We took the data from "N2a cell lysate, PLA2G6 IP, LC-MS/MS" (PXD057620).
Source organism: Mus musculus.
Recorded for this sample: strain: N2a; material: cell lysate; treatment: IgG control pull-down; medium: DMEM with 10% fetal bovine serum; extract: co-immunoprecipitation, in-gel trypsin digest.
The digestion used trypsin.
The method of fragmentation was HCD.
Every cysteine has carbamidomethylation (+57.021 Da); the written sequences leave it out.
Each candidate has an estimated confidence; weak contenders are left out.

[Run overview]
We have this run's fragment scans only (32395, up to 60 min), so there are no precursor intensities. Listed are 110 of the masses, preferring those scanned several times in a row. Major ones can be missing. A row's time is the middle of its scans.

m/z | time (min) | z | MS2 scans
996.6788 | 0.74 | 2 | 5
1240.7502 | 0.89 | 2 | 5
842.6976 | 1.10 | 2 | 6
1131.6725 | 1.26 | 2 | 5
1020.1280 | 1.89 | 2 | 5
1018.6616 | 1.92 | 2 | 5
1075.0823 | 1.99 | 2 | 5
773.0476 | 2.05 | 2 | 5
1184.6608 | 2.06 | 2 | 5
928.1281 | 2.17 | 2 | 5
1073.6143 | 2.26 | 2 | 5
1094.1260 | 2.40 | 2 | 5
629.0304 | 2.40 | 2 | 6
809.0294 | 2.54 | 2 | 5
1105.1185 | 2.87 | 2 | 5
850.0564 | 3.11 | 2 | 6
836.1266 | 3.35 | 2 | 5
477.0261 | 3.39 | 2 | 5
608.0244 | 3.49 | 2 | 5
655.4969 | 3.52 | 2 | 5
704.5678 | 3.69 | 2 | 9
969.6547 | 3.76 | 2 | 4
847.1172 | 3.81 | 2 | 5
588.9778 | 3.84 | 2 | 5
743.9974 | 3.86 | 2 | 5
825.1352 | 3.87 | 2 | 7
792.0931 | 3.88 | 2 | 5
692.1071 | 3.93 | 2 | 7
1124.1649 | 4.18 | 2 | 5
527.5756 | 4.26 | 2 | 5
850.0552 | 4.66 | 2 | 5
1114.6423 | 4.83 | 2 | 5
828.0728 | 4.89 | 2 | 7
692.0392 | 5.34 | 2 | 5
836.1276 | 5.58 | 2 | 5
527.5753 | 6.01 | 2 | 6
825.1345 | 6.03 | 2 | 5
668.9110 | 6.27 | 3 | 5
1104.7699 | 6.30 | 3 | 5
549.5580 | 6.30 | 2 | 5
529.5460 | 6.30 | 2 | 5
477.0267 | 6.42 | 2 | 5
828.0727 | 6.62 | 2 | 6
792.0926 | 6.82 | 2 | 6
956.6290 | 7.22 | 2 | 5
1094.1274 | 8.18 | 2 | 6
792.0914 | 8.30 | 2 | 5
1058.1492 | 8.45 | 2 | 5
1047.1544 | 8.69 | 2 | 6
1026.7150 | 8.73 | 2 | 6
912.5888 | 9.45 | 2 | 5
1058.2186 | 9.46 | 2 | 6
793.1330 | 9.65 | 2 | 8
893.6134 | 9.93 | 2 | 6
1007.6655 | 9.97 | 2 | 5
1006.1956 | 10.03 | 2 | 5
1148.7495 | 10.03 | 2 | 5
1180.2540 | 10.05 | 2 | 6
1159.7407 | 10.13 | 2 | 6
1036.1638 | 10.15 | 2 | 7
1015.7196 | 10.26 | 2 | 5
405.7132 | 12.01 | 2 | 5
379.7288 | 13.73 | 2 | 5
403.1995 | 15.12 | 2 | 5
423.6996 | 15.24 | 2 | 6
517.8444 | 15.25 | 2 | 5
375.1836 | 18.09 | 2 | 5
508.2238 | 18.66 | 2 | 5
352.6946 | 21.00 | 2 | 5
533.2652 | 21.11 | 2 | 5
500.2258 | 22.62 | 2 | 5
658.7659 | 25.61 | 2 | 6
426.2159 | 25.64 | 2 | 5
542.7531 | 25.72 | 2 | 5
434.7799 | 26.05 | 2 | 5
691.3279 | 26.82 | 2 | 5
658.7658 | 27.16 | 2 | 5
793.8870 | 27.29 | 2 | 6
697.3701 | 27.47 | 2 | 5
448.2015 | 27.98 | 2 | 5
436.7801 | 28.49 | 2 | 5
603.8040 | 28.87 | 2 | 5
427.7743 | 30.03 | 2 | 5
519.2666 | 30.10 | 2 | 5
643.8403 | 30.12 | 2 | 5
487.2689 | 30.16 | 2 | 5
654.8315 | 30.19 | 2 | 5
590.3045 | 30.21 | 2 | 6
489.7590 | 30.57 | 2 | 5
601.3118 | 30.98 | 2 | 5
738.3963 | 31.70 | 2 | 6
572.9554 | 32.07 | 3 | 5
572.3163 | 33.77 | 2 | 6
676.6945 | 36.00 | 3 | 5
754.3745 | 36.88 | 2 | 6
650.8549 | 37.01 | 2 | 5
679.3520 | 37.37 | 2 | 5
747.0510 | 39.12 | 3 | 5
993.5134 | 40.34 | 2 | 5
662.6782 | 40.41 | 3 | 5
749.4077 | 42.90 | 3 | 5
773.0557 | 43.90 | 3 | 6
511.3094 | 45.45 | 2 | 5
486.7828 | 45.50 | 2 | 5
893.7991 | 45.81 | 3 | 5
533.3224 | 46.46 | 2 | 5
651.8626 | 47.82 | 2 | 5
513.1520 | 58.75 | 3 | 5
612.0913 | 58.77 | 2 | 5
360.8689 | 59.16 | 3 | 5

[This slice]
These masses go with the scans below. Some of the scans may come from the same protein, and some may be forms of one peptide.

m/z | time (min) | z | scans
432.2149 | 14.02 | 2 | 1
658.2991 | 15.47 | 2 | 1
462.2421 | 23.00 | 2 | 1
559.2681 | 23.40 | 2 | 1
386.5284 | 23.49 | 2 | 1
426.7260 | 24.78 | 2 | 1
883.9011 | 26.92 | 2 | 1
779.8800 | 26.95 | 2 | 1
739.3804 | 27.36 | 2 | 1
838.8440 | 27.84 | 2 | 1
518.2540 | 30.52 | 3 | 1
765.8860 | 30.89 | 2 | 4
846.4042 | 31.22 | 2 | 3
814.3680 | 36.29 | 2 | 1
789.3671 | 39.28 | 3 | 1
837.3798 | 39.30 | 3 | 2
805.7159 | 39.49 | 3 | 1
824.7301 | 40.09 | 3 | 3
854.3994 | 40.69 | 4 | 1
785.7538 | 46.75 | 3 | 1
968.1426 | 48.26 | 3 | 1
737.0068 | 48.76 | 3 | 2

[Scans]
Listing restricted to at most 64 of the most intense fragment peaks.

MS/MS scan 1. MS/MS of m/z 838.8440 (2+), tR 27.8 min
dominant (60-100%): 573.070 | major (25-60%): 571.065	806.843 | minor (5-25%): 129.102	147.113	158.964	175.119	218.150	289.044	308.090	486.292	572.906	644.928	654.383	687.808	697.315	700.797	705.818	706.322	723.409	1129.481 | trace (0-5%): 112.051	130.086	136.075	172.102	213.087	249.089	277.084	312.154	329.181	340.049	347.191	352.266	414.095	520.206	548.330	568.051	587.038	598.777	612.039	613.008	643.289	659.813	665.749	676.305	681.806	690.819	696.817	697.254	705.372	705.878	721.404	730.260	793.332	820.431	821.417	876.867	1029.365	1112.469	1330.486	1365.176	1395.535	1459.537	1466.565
Peptide candidates:
1) M[Oxidation]EDGVGCLETAEEAK with a sodium ion in place of a proton (+21.982 Da) (unlocalised) - low
Assigned peaks: 129.102 -> y1-H2O; 130.086 -> y1-NH3; 147.113 -> y1; 213.087 -> b2-CH4SO; 218.150 -> y2; 249.089 -> a2; 277.084 -> b2; 329.181 -> y3-H2O; 347.191 -> y3; 414.095 -> b3; 700.797 -> y13(2+); 806.843 -> precursor-CH4SO(2+); 1029.365 -> b9; 1330.486 -> b12; 1395.535 -> b13-CH4SO; 1459.537 -> b13; 1466.565 -> b14-CH4SO

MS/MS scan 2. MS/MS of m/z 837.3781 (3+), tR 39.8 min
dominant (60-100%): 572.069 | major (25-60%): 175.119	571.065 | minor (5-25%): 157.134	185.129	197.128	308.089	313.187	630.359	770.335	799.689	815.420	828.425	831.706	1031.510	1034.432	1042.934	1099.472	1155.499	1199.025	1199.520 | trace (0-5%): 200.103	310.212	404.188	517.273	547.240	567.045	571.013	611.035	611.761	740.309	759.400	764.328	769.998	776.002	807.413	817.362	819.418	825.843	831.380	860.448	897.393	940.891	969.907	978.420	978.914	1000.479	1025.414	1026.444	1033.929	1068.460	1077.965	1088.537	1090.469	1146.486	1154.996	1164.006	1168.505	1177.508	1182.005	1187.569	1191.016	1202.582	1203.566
Peptide candidates:
1) IAQLEEELEEEQGNTELINDR with a calcium ion in place of two protons (+37.947 Da) (unlocalised) - fairly high
Assigned peaks: 157.134 -> a2; 175.119 -> y1; 185.129 -> b2; 313.187 -> b3; 404.188 -> y3; 517.273 -> y4; 630.359 -> y5; 759.400 -> y6; 776.002 -> y19(3+); 799.689 -> y20(3+); 831.380 -> precursor-H2O(3+); 831.706 -> precursor-NH3(3+); 860.448 -> y7; 969.907 -> y16-NH3(2+); 978.420 -> y16(2+); 978.914 -> y16(2+) isotope; 1031.510 -> y9; 1033.929 -> y17-H2O(2+); 1034.432 -> y17-H2O(2+) isotope; 1042.934 -> y17(2+); 1090.469 -> y18-H2O(2+); 1099.472 -> y18(2+); 1154.996 -> y19-NH3(2+); 1155.499 -> y19-NH3(2+) isotope; 1199.025 -> y20(2+); 1199.520 -> y20(2+) isotope

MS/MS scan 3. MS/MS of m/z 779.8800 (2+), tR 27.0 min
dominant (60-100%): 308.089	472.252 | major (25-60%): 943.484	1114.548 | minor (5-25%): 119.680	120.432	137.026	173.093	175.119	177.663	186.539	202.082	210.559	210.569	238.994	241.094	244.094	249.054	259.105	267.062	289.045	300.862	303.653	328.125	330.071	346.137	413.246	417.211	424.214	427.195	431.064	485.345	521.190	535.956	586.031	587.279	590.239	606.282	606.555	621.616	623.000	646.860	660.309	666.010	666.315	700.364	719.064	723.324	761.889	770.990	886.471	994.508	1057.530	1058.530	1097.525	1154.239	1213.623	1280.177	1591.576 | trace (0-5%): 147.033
Peptide candidates:
1) SGGGSVGNGSVLDPAER - high
Assigned peaks: 175.119 -> y1; 202.082 -> b3; 241.094 -> b4-H2O; 259.105 -> b4; 328.125 -> b5-H2O; 346.137 -> b5; 427.195 -> b6-H2O; 472.252 -> y4; 587.279 -> y5; 700.364 -> y6; 886.471 -> y8; 943.484 -> y9; 1057.530 -> y10; 1058.530 -> y10 isotope; 1097.525 -> y11-NH3; 1114.548 -> y11; 1213.623 -> y12

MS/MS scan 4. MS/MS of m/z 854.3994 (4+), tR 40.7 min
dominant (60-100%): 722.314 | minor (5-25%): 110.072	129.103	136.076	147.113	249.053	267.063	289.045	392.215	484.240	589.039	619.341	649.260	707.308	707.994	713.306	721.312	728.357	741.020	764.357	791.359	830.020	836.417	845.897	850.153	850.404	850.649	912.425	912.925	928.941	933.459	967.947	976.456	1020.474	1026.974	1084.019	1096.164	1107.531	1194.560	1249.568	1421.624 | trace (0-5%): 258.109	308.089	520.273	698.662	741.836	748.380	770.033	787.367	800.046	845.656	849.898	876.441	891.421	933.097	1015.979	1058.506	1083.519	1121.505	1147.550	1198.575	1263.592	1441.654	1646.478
Peptide candidates:
1) KDIENQYETQITQIEHEVSSSGQEVQSSAK with a sodium ion in place of a proton (+21.982 Da); the site is not settled - fairly high
Assigned peaks: 110.072 -> Imm-H; 129.103 -> y1-H2O; 136.076 -> Imm-Y; 147.113 -> y1; 392.215 -> y4; 520.273 -> y5; 619.341 -> y6; 707.994 -> b17(3+); 728.357 -> b6; 741.020 -> b18(3+); 748.380 -> y7; 770.033 -> b19(3+); 791.359 -> y15(2+); 849.898 -> precursor-H2O(4+); 850.153 -> precursor-NH3(4+); 850.404 -> precursor-NH3(4+) isotope; 850.649 -> precursor-NH3(4+) 2nd isotope; 876.441 -> y8; 891.421 -> b7; 912.425 -> y17(2+); 912.925 -> y17(2+) isotope; 933.459 -> y9; 967.947 -> y18-NH3(2+); 976.456 -> y18(2+); 1020.474 -> b8; 1026.974 -> y19(2+); 1083.519 -> y20(2+); 1084.019 -> y20(2+) isotope; 1096.164 -> y29(3+); 1107.531 -> y11; 1121.505 -> b9; 1147.550 -> y21(2+); 1194.560 -> y12; 1249.568 -> b10

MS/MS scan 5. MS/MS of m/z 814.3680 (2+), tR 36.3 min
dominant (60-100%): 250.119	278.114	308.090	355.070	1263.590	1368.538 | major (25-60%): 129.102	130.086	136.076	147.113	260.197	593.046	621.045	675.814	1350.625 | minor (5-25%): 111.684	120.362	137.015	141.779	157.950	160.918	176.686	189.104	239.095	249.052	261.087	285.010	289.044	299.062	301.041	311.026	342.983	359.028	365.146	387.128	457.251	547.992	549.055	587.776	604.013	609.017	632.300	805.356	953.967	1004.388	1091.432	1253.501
Peptide candidates:
1) NYSPYYNTIDDLK, carrying a sodium ion in place of a proton (+21.982 Da) at an undetermined site - low
Assigned peaks: 129.102 -> y1-H2O; 130.086 -> y1-NH3; 136.076 -> Imm-Y; 147.113 -> y1; 250.119 -> a2; 260.197 -> y2; 261.087 -> b2-NH3; 278.114 -> b2; 365.146 -> b3; 632.300 -> y10(2+); 675.814 -> y11(2+); 805.356 -> precursor-H2O(2+); 1253.501 -> b10; 1263.590 -> y10; 1350.625 -> y11; 1368.538 -> b11

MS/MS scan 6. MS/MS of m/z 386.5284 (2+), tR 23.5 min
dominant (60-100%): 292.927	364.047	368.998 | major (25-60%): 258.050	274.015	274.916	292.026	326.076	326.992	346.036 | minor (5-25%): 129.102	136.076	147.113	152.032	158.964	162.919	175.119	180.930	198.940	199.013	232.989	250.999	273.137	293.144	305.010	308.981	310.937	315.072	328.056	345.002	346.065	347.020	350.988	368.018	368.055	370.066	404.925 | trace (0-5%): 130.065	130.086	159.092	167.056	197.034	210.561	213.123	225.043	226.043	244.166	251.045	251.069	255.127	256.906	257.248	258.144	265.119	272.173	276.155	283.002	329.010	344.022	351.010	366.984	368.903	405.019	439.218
Peptide candidates: no peptide assigned

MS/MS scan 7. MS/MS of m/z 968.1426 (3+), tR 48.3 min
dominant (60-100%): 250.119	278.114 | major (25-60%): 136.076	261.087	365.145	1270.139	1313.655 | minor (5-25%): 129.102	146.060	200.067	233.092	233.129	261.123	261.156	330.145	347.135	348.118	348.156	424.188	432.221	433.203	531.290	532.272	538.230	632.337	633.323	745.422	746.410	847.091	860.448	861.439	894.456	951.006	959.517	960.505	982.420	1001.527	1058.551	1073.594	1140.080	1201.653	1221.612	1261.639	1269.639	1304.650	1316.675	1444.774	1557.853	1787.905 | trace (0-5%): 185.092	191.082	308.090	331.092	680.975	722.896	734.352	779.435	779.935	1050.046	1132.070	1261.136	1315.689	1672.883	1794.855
Peptide candidates:
1) NYSPYYNTIDDLKDQIVDLTVGNNK - fairly high
Assigned peaks: 129.102 -> y1-H2O; 136.076 -> Imm-Y; 185.092 -> int(SP); 233.129 -> int(PY-CO); 250.119 -> a2; 261.087 -> b2-NH3; 261.123 -> int(PY); 261.156 -> y2; 278.114 -> b2; 330.145 -> int(YSP-H2O); 347.135 -> b3-H2O; 348.118 -> b3-NH3; 348.156 -> int(YSP); 365.145 -> b3; 424.188 -> int(PYY); 432.221 -> y4; 531.290 -> y5; 538.230 -> int(PYYN); 632.337 -> y6; 745.422 -> y7; 860.448 -> y8; 959.517 -> y9; 1261.136 -> y22-NH3(2+); 1261.639 -> y22-NH3(2+) isotope; 1269.639 -> y22(2+); 1304.650 -> y23-NH3(2+); 1315.689 -> y12

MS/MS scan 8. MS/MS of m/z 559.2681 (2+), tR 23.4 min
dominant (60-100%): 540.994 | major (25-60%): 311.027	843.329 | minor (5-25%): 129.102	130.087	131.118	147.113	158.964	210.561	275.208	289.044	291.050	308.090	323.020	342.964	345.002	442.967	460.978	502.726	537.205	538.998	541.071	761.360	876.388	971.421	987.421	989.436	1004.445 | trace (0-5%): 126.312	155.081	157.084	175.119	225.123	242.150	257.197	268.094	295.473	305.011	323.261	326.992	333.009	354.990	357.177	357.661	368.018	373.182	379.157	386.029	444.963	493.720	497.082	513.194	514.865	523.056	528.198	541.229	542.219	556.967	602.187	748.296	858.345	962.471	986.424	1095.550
Peptide candidates:
1) IQDWYDKK with a sodium ion in place of a proton (+21.982 Da) (unlocalised) - fairly high
Assigned peaks: 129.102 -> y1-H2O; 130.087 -> y1-NH3; 147.113 -> y1; 225.123 -> b2-NH3; 242.150 -> b2; 257.197 -> y2-H2O; 275.208 -> y2; 357.177 -> b3; 493.720 -> y7-H2O(2+); 502.726 -> y7(2+); 602.187 -> int(DWYD[Cation:Na]); 761.360 -> y5; 843.329 -> b6; 876.388 -> y6; 971.421 -> b7; 987.421 -> y7-NH3; 1004.445 -> y7

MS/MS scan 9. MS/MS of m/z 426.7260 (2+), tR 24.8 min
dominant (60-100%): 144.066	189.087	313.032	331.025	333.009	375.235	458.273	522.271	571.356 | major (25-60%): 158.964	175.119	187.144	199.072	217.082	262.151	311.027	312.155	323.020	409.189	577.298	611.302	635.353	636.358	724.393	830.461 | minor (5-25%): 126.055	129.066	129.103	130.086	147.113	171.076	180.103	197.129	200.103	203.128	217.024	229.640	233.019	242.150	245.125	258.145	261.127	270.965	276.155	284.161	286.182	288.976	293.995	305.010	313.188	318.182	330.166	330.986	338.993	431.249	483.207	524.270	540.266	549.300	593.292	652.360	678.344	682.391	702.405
Peptide candidates:
1) GALALEEK with a sodium ion in place of a proton (+21.982 Da) (unlocalised) - low
Assigned peaks: 129.066 -> b2; 129.103 -> y1-H2O; 130.086 -> y1-NH3; 147.113 -> y1; 242.150 -> b3; 258.145 -> y2-H2O; 276.155 -> y2; 313.188 -> b4; 540.266 -> y4; 549.300 -> a6; 577.298 -> b6; 593.292 -> y5-H2O; 611.302 -> y5; 724.393 -> y6

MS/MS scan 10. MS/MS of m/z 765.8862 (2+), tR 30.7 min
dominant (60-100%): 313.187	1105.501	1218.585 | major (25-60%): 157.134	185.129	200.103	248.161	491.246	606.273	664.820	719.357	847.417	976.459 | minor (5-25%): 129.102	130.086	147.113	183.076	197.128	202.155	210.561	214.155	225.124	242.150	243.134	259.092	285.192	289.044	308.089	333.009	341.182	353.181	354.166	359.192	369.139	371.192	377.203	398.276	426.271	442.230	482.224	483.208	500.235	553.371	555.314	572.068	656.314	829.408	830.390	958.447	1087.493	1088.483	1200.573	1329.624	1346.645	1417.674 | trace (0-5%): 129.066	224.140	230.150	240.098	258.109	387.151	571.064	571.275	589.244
Peptide candidates:
1) IAQLEEQLDNETK - high
Assigned peaks: 129.102 -> y1-H2O; 130.086 -> y1-NH3; 147.113 -> y1; 157.134 -> a2; 185.129 -> b2; 200.103 -> int(AQ); 214.155 -> int(QL-CO); 225.124 -> int(LE-H2O); 230.150 -> y2-H2O; 240.098 -> int(EQ-H2O); 242.150 -> int(QL); 243.134 -> int(LE); 248.161 -> y2; 258.109 -> int(EQ); 259.092 -> int(EE); 285.192 -> a3; 313.187 -> b3; 353.181 -> int(QLE-H2O); 359.192 -> y3-H2O; 369.139 -> int(EEQ-H2O); 371.192 -> int(QLE); 377.203 -> y3; 387.151 -> int(EEQ); 398.276 -> a4; 426.271 -> b4; 442.230 -> int(AQLE); 491.246 -> y4; 500.235 -> int(QLEE); 555.314 -> b5; 589.244 -> y5-NH3; 606.273 -> y5; 664.820 -> y11-H2O(2+); 719.357 -> y6; 829.408 -> y7-H2O; 830.390 -> y7-NH3; 847.417 -> y7; 958.447 -> y8-H2O; 976.459 -> y8; 1087.493 -> y9-H2O; 1088.483 -> y9-NH3; 1105.501 -> y9; 1200.573 -> y10-H2O; 1218.585 -> y10; 1329.624 -> y11-NH3; 1346.645 -> y11; 1417.674 -> y12

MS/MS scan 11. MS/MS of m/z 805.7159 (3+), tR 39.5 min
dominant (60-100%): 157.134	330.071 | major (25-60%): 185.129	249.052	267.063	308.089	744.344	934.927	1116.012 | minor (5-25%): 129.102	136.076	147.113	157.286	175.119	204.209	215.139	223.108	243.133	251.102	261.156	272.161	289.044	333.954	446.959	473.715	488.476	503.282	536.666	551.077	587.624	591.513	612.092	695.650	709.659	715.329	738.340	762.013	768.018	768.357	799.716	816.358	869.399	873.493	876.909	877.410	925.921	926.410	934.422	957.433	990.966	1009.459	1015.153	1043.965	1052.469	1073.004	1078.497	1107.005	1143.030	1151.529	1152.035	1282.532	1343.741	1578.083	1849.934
Peptide candidates:
1) LASYLDKVQALEEANNDLENK and a calcium ion in place of two protons (+37.947 Da), position not fixed by the fragments - low
Assigned peaks: 129.102 -> y1-H2O; 136.076 -> Imm-Y; 147.113 -> y1; 157.134 -> a2; 185.129 -> b2; 261.156 -> y2; 272.161 -> b3; 503.282 -> y4; 715.329 -> y6-NH3; 744.344 -> y19(3+); 768.018 -> y20(3+); 768.357 -> y20(3+) isotope; 799.716 -> precursor-H2O(3+); 934.422 -> y16(2+); 934.927 -> y16(2+) isotope; 990.966 -> y17(2+); 1107.005 -> y19-H2O(2+); 1116.012 -> y19(2+); 1151.529 -> y20(2+); 1152.035 -> y20(2+) isotope

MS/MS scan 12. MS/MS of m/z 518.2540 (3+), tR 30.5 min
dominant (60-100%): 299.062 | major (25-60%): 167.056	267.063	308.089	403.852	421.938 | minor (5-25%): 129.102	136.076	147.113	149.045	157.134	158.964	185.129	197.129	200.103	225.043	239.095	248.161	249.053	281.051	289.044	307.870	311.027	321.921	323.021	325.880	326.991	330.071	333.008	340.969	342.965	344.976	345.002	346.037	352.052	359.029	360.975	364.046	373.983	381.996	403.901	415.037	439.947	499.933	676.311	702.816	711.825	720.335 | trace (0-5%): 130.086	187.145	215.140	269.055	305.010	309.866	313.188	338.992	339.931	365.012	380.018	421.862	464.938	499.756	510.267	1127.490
Peptide candidates:
1) IAQLEEQLDNETK + a sodium ion in place of a proton (+21.982 Da) (site open) - low
Assigned peaks: 129.102 -> y1-H2O; 130.086 -> y1-NH3; 147.113 -> y1; 157.134 -> a2; 185.129 -> b2; 248.161 -> y2; 313.188 -> b3; 711.825 -> y12-NH3(2+); 720.335 -> y12(2+); 1127.490 -> y9

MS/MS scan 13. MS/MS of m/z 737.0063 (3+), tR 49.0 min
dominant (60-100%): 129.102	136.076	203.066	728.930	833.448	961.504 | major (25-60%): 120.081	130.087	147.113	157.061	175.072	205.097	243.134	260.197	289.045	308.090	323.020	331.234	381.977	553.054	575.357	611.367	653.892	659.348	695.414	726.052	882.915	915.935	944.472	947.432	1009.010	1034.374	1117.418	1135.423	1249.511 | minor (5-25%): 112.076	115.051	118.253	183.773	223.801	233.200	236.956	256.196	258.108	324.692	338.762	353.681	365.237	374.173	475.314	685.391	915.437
Peptide candidates:
1) SDLEM[Oxidation]QYETLQEELMALK with a sodium ion in place of a proton (+21.982 Da); the site is not settled - fairly high
Assigned peaks: 129.102 -> y1-H2O; 130.087 -> y1-NH3; 136.076 -> Imm-Y; 147.113 -> y1; 175.072 -> a2; 203.066 -> b2; 243.134 -> int(LE); 258.108 -> int(QE); 260.197 -> y2; 331.234 -> y3; 374.173 -> int(ELM); 575.357 -> y5; 833.448 -> y7; 882.915 -> y14(2+); 915.437 -> y15-CH4SO(2+); 915.935 -> y15-CH4SO(2+) isotope; 944.472 -> y8-NH3; 947.432 -> y15(2+); 961.504 -> y8; 1034.374 -> b8; 1117.418 -> b9-H2O; 1135.423 -> b9

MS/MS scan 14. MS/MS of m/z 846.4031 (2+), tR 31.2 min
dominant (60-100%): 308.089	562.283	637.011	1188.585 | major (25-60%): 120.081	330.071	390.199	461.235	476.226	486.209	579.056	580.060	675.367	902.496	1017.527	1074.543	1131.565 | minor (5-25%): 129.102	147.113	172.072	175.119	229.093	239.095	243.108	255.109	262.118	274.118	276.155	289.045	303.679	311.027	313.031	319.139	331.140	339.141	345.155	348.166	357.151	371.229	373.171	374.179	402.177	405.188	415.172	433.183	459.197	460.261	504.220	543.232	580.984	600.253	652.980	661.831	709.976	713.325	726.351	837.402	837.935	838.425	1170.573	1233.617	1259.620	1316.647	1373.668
Peptide candidates:
1) GNAGGMHHHRINFDK as its M+1 isotope - very low
Assigned peaks: 120.081 -> Imm-F; 129.102 -> y1-H2O; 147.113 -> y1; 172.072 -> b2; 243.108 -> b3; 339.141 -> b5-H2O; 357.151 -> b5; 837.402 -> precursor-NH3(2+); 1316.647 -> y10-H2O; 1373.668 -> y11-H2O

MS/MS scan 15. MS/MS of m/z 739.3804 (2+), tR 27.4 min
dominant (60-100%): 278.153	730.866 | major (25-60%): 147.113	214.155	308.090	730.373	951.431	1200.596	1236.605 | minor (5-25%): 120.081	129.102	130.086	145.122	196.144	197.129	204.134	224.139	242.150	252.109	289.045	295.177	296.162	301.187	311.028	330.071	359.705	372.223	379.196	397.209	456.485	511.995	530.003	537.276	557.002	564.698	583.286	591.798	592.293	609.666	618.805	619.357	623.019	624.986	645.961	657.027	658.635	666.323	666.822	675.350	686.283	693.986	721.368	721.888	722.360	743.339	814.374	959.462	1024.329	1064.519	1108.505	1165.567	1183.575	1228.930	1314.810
Peptide candidates:
1) QIATLHAQVTDMK with a sodium ion in place of a proton (+21.982 Da); the site is not settled - fairly high
Assigned peaks: 129.102 -> y1-H2O; 130.086 -> y1-NH3; 147.113 -> y1; 214.155 -> a2; 224.139 -> b2-H2O; 242.150 -> b2; 278.153 -> y2; 295.177 -> b3-H2O; 296.162 -> b3-NH3; 397.209 -> b4-NH3; 583.286 -> y10(2+); 591.798 -> b11-H2O(2+); 592.293 -> b11-NH3(2+); 618.805 -> y11(2+); 666.323 -> b12(2+); 666.822 -> b12(2+) isotope; 675.350 -> y12(2+); 730.373 -> precursor-H2O(2+); 730.866 -> precursor-NH3(2+); 743.339 -> y6; 814.374 -> y7; 951.431 -> y8; 1064.519 -> y9; 1165.567 -> y10; 1183.575 -> b11-NH3; 1200.596 -> b11; 1236.605 -> y11

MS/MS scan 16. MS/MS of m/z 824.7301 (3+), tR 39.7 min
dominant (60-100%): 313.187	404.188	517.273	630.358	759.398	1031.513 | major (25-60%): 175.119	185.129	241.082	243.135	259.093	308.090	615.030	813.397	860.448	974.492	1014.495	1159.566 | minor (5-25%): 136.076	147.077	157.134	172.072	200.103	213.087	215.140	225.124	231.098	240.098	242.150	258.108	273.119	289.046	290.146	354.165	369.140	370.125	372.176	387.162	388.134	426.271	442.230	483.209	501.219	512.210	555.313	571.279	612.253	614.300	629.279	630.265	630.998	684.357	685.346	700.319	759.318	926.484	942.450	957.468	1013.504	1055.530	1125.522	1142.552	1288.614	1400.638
Against scan 2, the neutral mass is about 37.94 Da lighter. Recurring here: that scan's b3, y1, y3, y4, y5, y6, y7 and y9.
Peptide candidates:
1) IAQLEEELEEEQGNTELINDR - high
Assigned peaks: 157.134 -> a2; 172.072 -> int(GN); 175.119 -> y1; 185.129 -> b2; 200.103 -> int(AQ); 213.087 -> int(TE-H2O); 215.140 -> int(LE-CO); 225.124 -> int(LE-H2O); 231.098 -> int(TE); 240.098 -> int(EQ-H2O); 241.082 -> int(EE-H2O); 242.150 -> int(QL); 243.135 -> int(LE); 258.108 -> int(EQ); 259.093 -> int(EE); 273.119 -> y2-NH3; 290.146 -> y2; 313.187 -> b3; 354.165 -> int(LEE-H2O); 370.125 -> int(EEE-H2O); 372.176 -> int(LEE); 387.162 -> y3-NH3; 388.134 -> int(EEE); 404.188 -> y3; 426.271 -> b4; 442.230 -> int(AQLE); 501.219 -> int(LEEE); 517.273 -> y4; 555.313 -> b5; 571.279 -> y10-H2O(2+); 630.358 -> y5; 684.357 -> b6; 759.398 -> y6; 813.397 -> b7; 860.448 -> y7; 926.484 -> b8; 957.468 -> y8-NH3; 974.492 -> y8; 1013.504 -> y9-H2O; 1031.513 -> y9; 1055.530 -> b9; 1142.552 -> y10-NH3; 1159.566 -> y10; 1288.614 -> y11; 1400.638 -> y12-NH3

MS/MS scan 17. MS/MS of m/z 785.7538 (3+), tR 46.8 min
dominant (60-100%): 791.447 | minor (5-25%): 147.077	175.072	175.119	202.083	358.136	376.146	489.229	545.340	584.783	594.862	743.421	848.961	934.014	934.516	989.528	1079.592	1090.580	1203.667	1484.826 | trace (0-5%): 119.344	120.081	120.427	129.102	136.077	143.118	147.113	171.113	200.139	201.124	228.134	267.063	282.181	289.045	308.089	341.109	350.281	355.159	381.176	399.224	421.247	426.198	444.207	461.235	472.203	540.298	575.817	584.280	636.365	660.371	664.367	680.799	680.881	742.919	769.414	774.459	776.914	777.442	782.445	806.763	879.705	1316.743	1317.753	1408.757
Peptide candidates:
1) SSSNLGLDPPALLTTEVDKLER - high
Assigned peaks: 143.118 -> int(LG-CO); 147.077 -> a2; 171.113 -> int(LG); 175.072 -> b2; 175.119 -> y1; 200.139 -> int(NL-CO); 202.083 -> int(SN); 228.134 -> int(NL); 282.181 -> int(PAL); 358.136 -> b4-H2O; 376.146 -> b4; 381.176 -> int(DPPA); 399.224 -> int(LGLD); 461.235 -> a5; 472.203 -> b5-NH3; 489.229 -> b5; 545.340 -> y4; 660.371 -> y5; 742.919 -> y13(2+); 743.421 -> y13(2+) isotope; 782.445 -> y14-H2O(2+); 791.447 -> y14(2+); 848.961 -> y15(2+); 934.014 -> y17(2+); 934.516 -> y17(2+) isotope; 989.528 -> y8; 1090.580 -> y9; 1203.667 -> y10; 1316.743 -> y11; 1317.753 -> y11 isotope; 1484.826 -> y13

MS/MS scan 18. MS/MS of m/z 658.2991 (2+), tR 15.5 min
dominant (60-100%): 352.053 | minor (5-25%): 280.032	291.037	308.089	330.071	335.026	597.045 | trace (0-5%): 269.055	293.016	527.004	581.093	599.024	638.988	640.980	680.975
Peptide candidates:
1) NAEQFKDQADK + a sodium ion in place of a proton (+21.982 Da) (site open) - low
Assigned peaks: no assignments

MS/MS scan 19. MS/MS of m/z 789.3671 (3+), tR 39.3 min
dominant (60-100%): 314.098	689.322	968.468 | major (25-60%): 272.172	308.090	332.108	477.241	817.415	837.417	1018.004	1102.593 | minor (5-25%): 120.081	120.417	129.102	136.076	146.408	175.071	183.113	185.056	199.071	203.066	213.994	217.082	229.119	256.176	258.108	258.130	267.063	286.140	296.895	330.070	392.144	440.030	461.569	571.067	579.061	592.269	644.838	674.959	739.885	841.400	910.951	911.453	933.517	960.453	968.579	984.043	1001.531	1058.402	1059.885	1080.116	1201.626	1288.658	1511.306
Peptide candidates:
1) DSEVDFEQQWTALKPDTNSR - high
Assigned peaks: 120.081 -> Imm-F; 175.071 -> a2; 185.056 -> b2-H2O; 199.071 -> int(SE-H2O); 203.066 -> b2; 217.082 -> int(SE); 229.119 -> int(EV); 258.108 -> int(EQ); 314.098 -> b3-H2O; 332.108 -> b3; 392.144 -> int(DFE); 477.241 -> y4; 592.269 -> y5; 644.838 -> y11(2+); 689.322 -> y6; 817.415 -> y7; 837.417 -> y14(2+); 910.951 -> y15(2+); 911.453 -> y15(2+) isotope; 968.468 -> y16(2+); 1001.531 -> y9; 1018.004 -> y17(2+); 1102.593 -> y10; 1288.658 -> y11

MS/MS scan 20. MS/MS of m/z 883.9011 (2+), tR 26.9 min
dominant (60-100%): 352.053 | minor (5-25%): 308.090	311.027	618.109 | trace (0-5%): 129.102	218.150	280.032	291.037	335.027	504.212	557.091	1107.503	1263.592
Peptide candidates:
1) KMEDGVGCLETAEEAK - low
Assigned peaks: 129.102 -> y1-H2O; 218.150 -> y2; 504.212 -> b4; 1107.503 -> y10; 1263.592 -> y12

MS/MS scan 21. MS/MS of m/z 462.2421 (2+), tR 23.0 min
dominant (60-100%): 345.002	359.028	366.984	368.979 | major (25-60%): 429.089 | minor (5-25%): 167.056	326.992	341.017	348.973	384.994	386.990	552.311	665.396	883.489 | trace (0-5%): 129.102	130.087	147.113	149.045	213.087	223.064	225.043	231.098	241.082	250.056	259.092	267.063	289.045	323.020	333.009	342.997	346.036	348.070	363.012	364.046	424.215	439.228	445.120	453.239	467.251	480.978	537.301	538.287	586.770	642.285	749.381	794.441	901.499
Peptide candidates: no confident match

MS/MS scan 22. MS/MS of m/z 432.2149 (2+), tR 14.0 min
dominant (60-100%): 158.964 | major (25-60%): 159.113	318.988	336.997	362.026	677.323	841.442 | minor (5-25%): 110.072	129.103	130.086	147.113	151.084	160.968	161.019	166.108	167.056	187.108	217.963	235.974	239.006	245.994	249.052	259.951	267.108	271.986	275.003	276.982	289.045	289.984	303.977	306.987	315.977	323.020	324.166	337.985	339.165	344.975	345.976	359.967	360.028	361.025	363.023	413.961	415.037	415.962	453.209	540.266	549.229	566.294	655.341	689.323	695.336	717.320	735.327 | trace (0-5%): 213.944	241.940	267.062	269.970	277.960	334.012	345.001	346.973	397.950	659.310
Peptide candidates:
1) SVHELEK plus a sodium ion in place of a proton (+21.982 Da), site not determined - fairly high
Assigned peaks: 110.072 -> Imm-H; 129.103 -> y1-H2O; 130.086 -> y1-NH3; 147.113 -> y1; 159.113 -> a2; 187.108 -> b2; 324.166 -> b3; 339.165 -> y5(2+); 453.209 -> b4; 540.266 -> y4; 566.294 -> b5; 659.310 -> y5-H2O; 677.323 -> y5; 689.323 -> a6; 717.320 -> b6

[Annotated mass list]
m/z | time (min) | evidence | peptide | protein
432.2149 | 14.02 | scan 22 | SVHELEK and a sodium ion in place of a proton (+21.982 Da), position not fixed by the fragments | Myh9
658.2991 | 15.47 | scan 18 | NAEQFKDQADK plus a sodium ion in place of a proton (+21.982 Da), site not determined (only a guess) | Myh9, if the peptide is right
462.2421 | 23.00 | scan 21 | unknown | -
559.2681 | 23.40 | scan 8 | IQDWYDKK + a sodium ion in place of a proton (+21.982 Da) (site open) | KRT9 of Homo sapiens (or a close relative), a contaminant
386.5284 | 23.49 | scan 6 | unknown | -
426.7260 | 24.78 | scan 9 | GALALEEK, carrying a sodium ion in place of a proton (+21.982 Da) at an undetermined site (only a guess) | Myh9, if the peptide is right
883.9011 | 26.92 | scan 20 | KMEDGVGCLETAEEAK (uncertain) | Myh9, if the peptide is right
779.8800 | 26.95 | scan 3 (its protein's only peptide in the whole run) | SGGGSVGNGSVLDPAER | Plec (rests on one peptide)
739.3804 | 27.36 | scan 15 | QIATLHAQVTDMK and a sodium ion in place of a proton (+21.982 Da), position not fixed by the fragments | Myh9
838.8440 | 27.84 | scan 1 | M[Oxidation]EDGVGCLETAEEAK plus a sodium ion in place of a proton (+21.982 Da), site not determined (only a guess) | Myh9, if the peptide is right
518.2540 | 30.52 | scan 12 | IAQLEEQLDNETK with a sodium ion in place of a proton (+21.982 Da); the site is not settled (only a guess) | Myh9, if the peptide is right
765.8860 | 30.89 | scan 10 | IAQLEEQLDNETK | Myh9
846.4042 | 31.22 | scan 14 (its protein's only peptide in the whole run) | GNAGGMHHHRINFDK as its M+1 isotope (only a guess) | Rpl27a, if the peptide is right (rests on one peptide)
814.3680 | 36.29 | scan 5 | NYSPYYNTIDDLK with a sodium ion in place of a proton (+21.982 Da); the site is not settled (only a guess) | KRT9 of Homo sapiens (or a close relative), a contaminant, if the peptide is right
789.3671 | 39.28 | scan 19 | DSEVDFEQQWTALKPDTNSR | Lmtk2
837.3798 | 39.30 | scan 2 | IAQLEEELEEEQGNTELINDR with a calcium ion in place of two protons (+37.947 Da) (unlocalised) | Myh9
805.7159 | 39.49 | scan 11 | LASYLDKVQALEEANNDLENK with a calcium ion in place of two protons (+37.947 Da); the site is not settled (only a guess) | KRT9 of Homo sapiens (or a close relative), a contaminant, if the peptide is right
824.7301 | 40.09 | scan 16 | IAQLEEELEEEQGNTELINDR | Myh9
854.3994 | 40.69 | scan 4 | KDIENQYETQITQIEHEVSSSGQEVQSSAK and a sodium ion in place of a proton (+21.982 Da), position not fixed by the fragments | KRT9 of Homo sapiens (or a close relative), a contaminant
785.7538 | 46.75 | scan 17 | SSSNLGLDPPALLTTEVDKLER | Lmtk2
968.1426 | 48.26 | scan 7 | NYSPYYNTIDDLKDQIVDLTVGNNK | KRT9 of Homo sapiens (or a close relative), a contaminant
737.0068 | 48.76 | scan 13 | SDLEM[Oxidation]QYETLQEELMALK + a sodium ion in place of a proton (+21.982 Da) (site open) | KRT9 of Homo sapiens (or a close relative), a contaminant

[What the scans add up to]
- Scans 2, 10, 15, 16 and 22: 4 peptides of Myosin-9 (Myh9, Q8VDD5). These scans cover residues 1358-1370, 1519-1525, 1731-1751 and 1816-1828 of its 1960 residues. Scans 1, 9, 12, 18 and 20 may belong here too.
- Scans 4, 7, 8 and 13: 4 peptides of Keratin, type I cytoskeletal 9 (KRT9, P35527, Homo sapiens), a common contaminant. These scans cover residues 185-192, 200-224, 272-289 and 339-368 of its 623 residues. Scans 5 and 11 may belong here too.
- Scans 17 and 19: 2 peptides of Serine/threonine-protein kinase LMTK2 (Lmtk2, Q3TYD6). These scans cover residues 416-435 and 558-579 of its 1471 residues.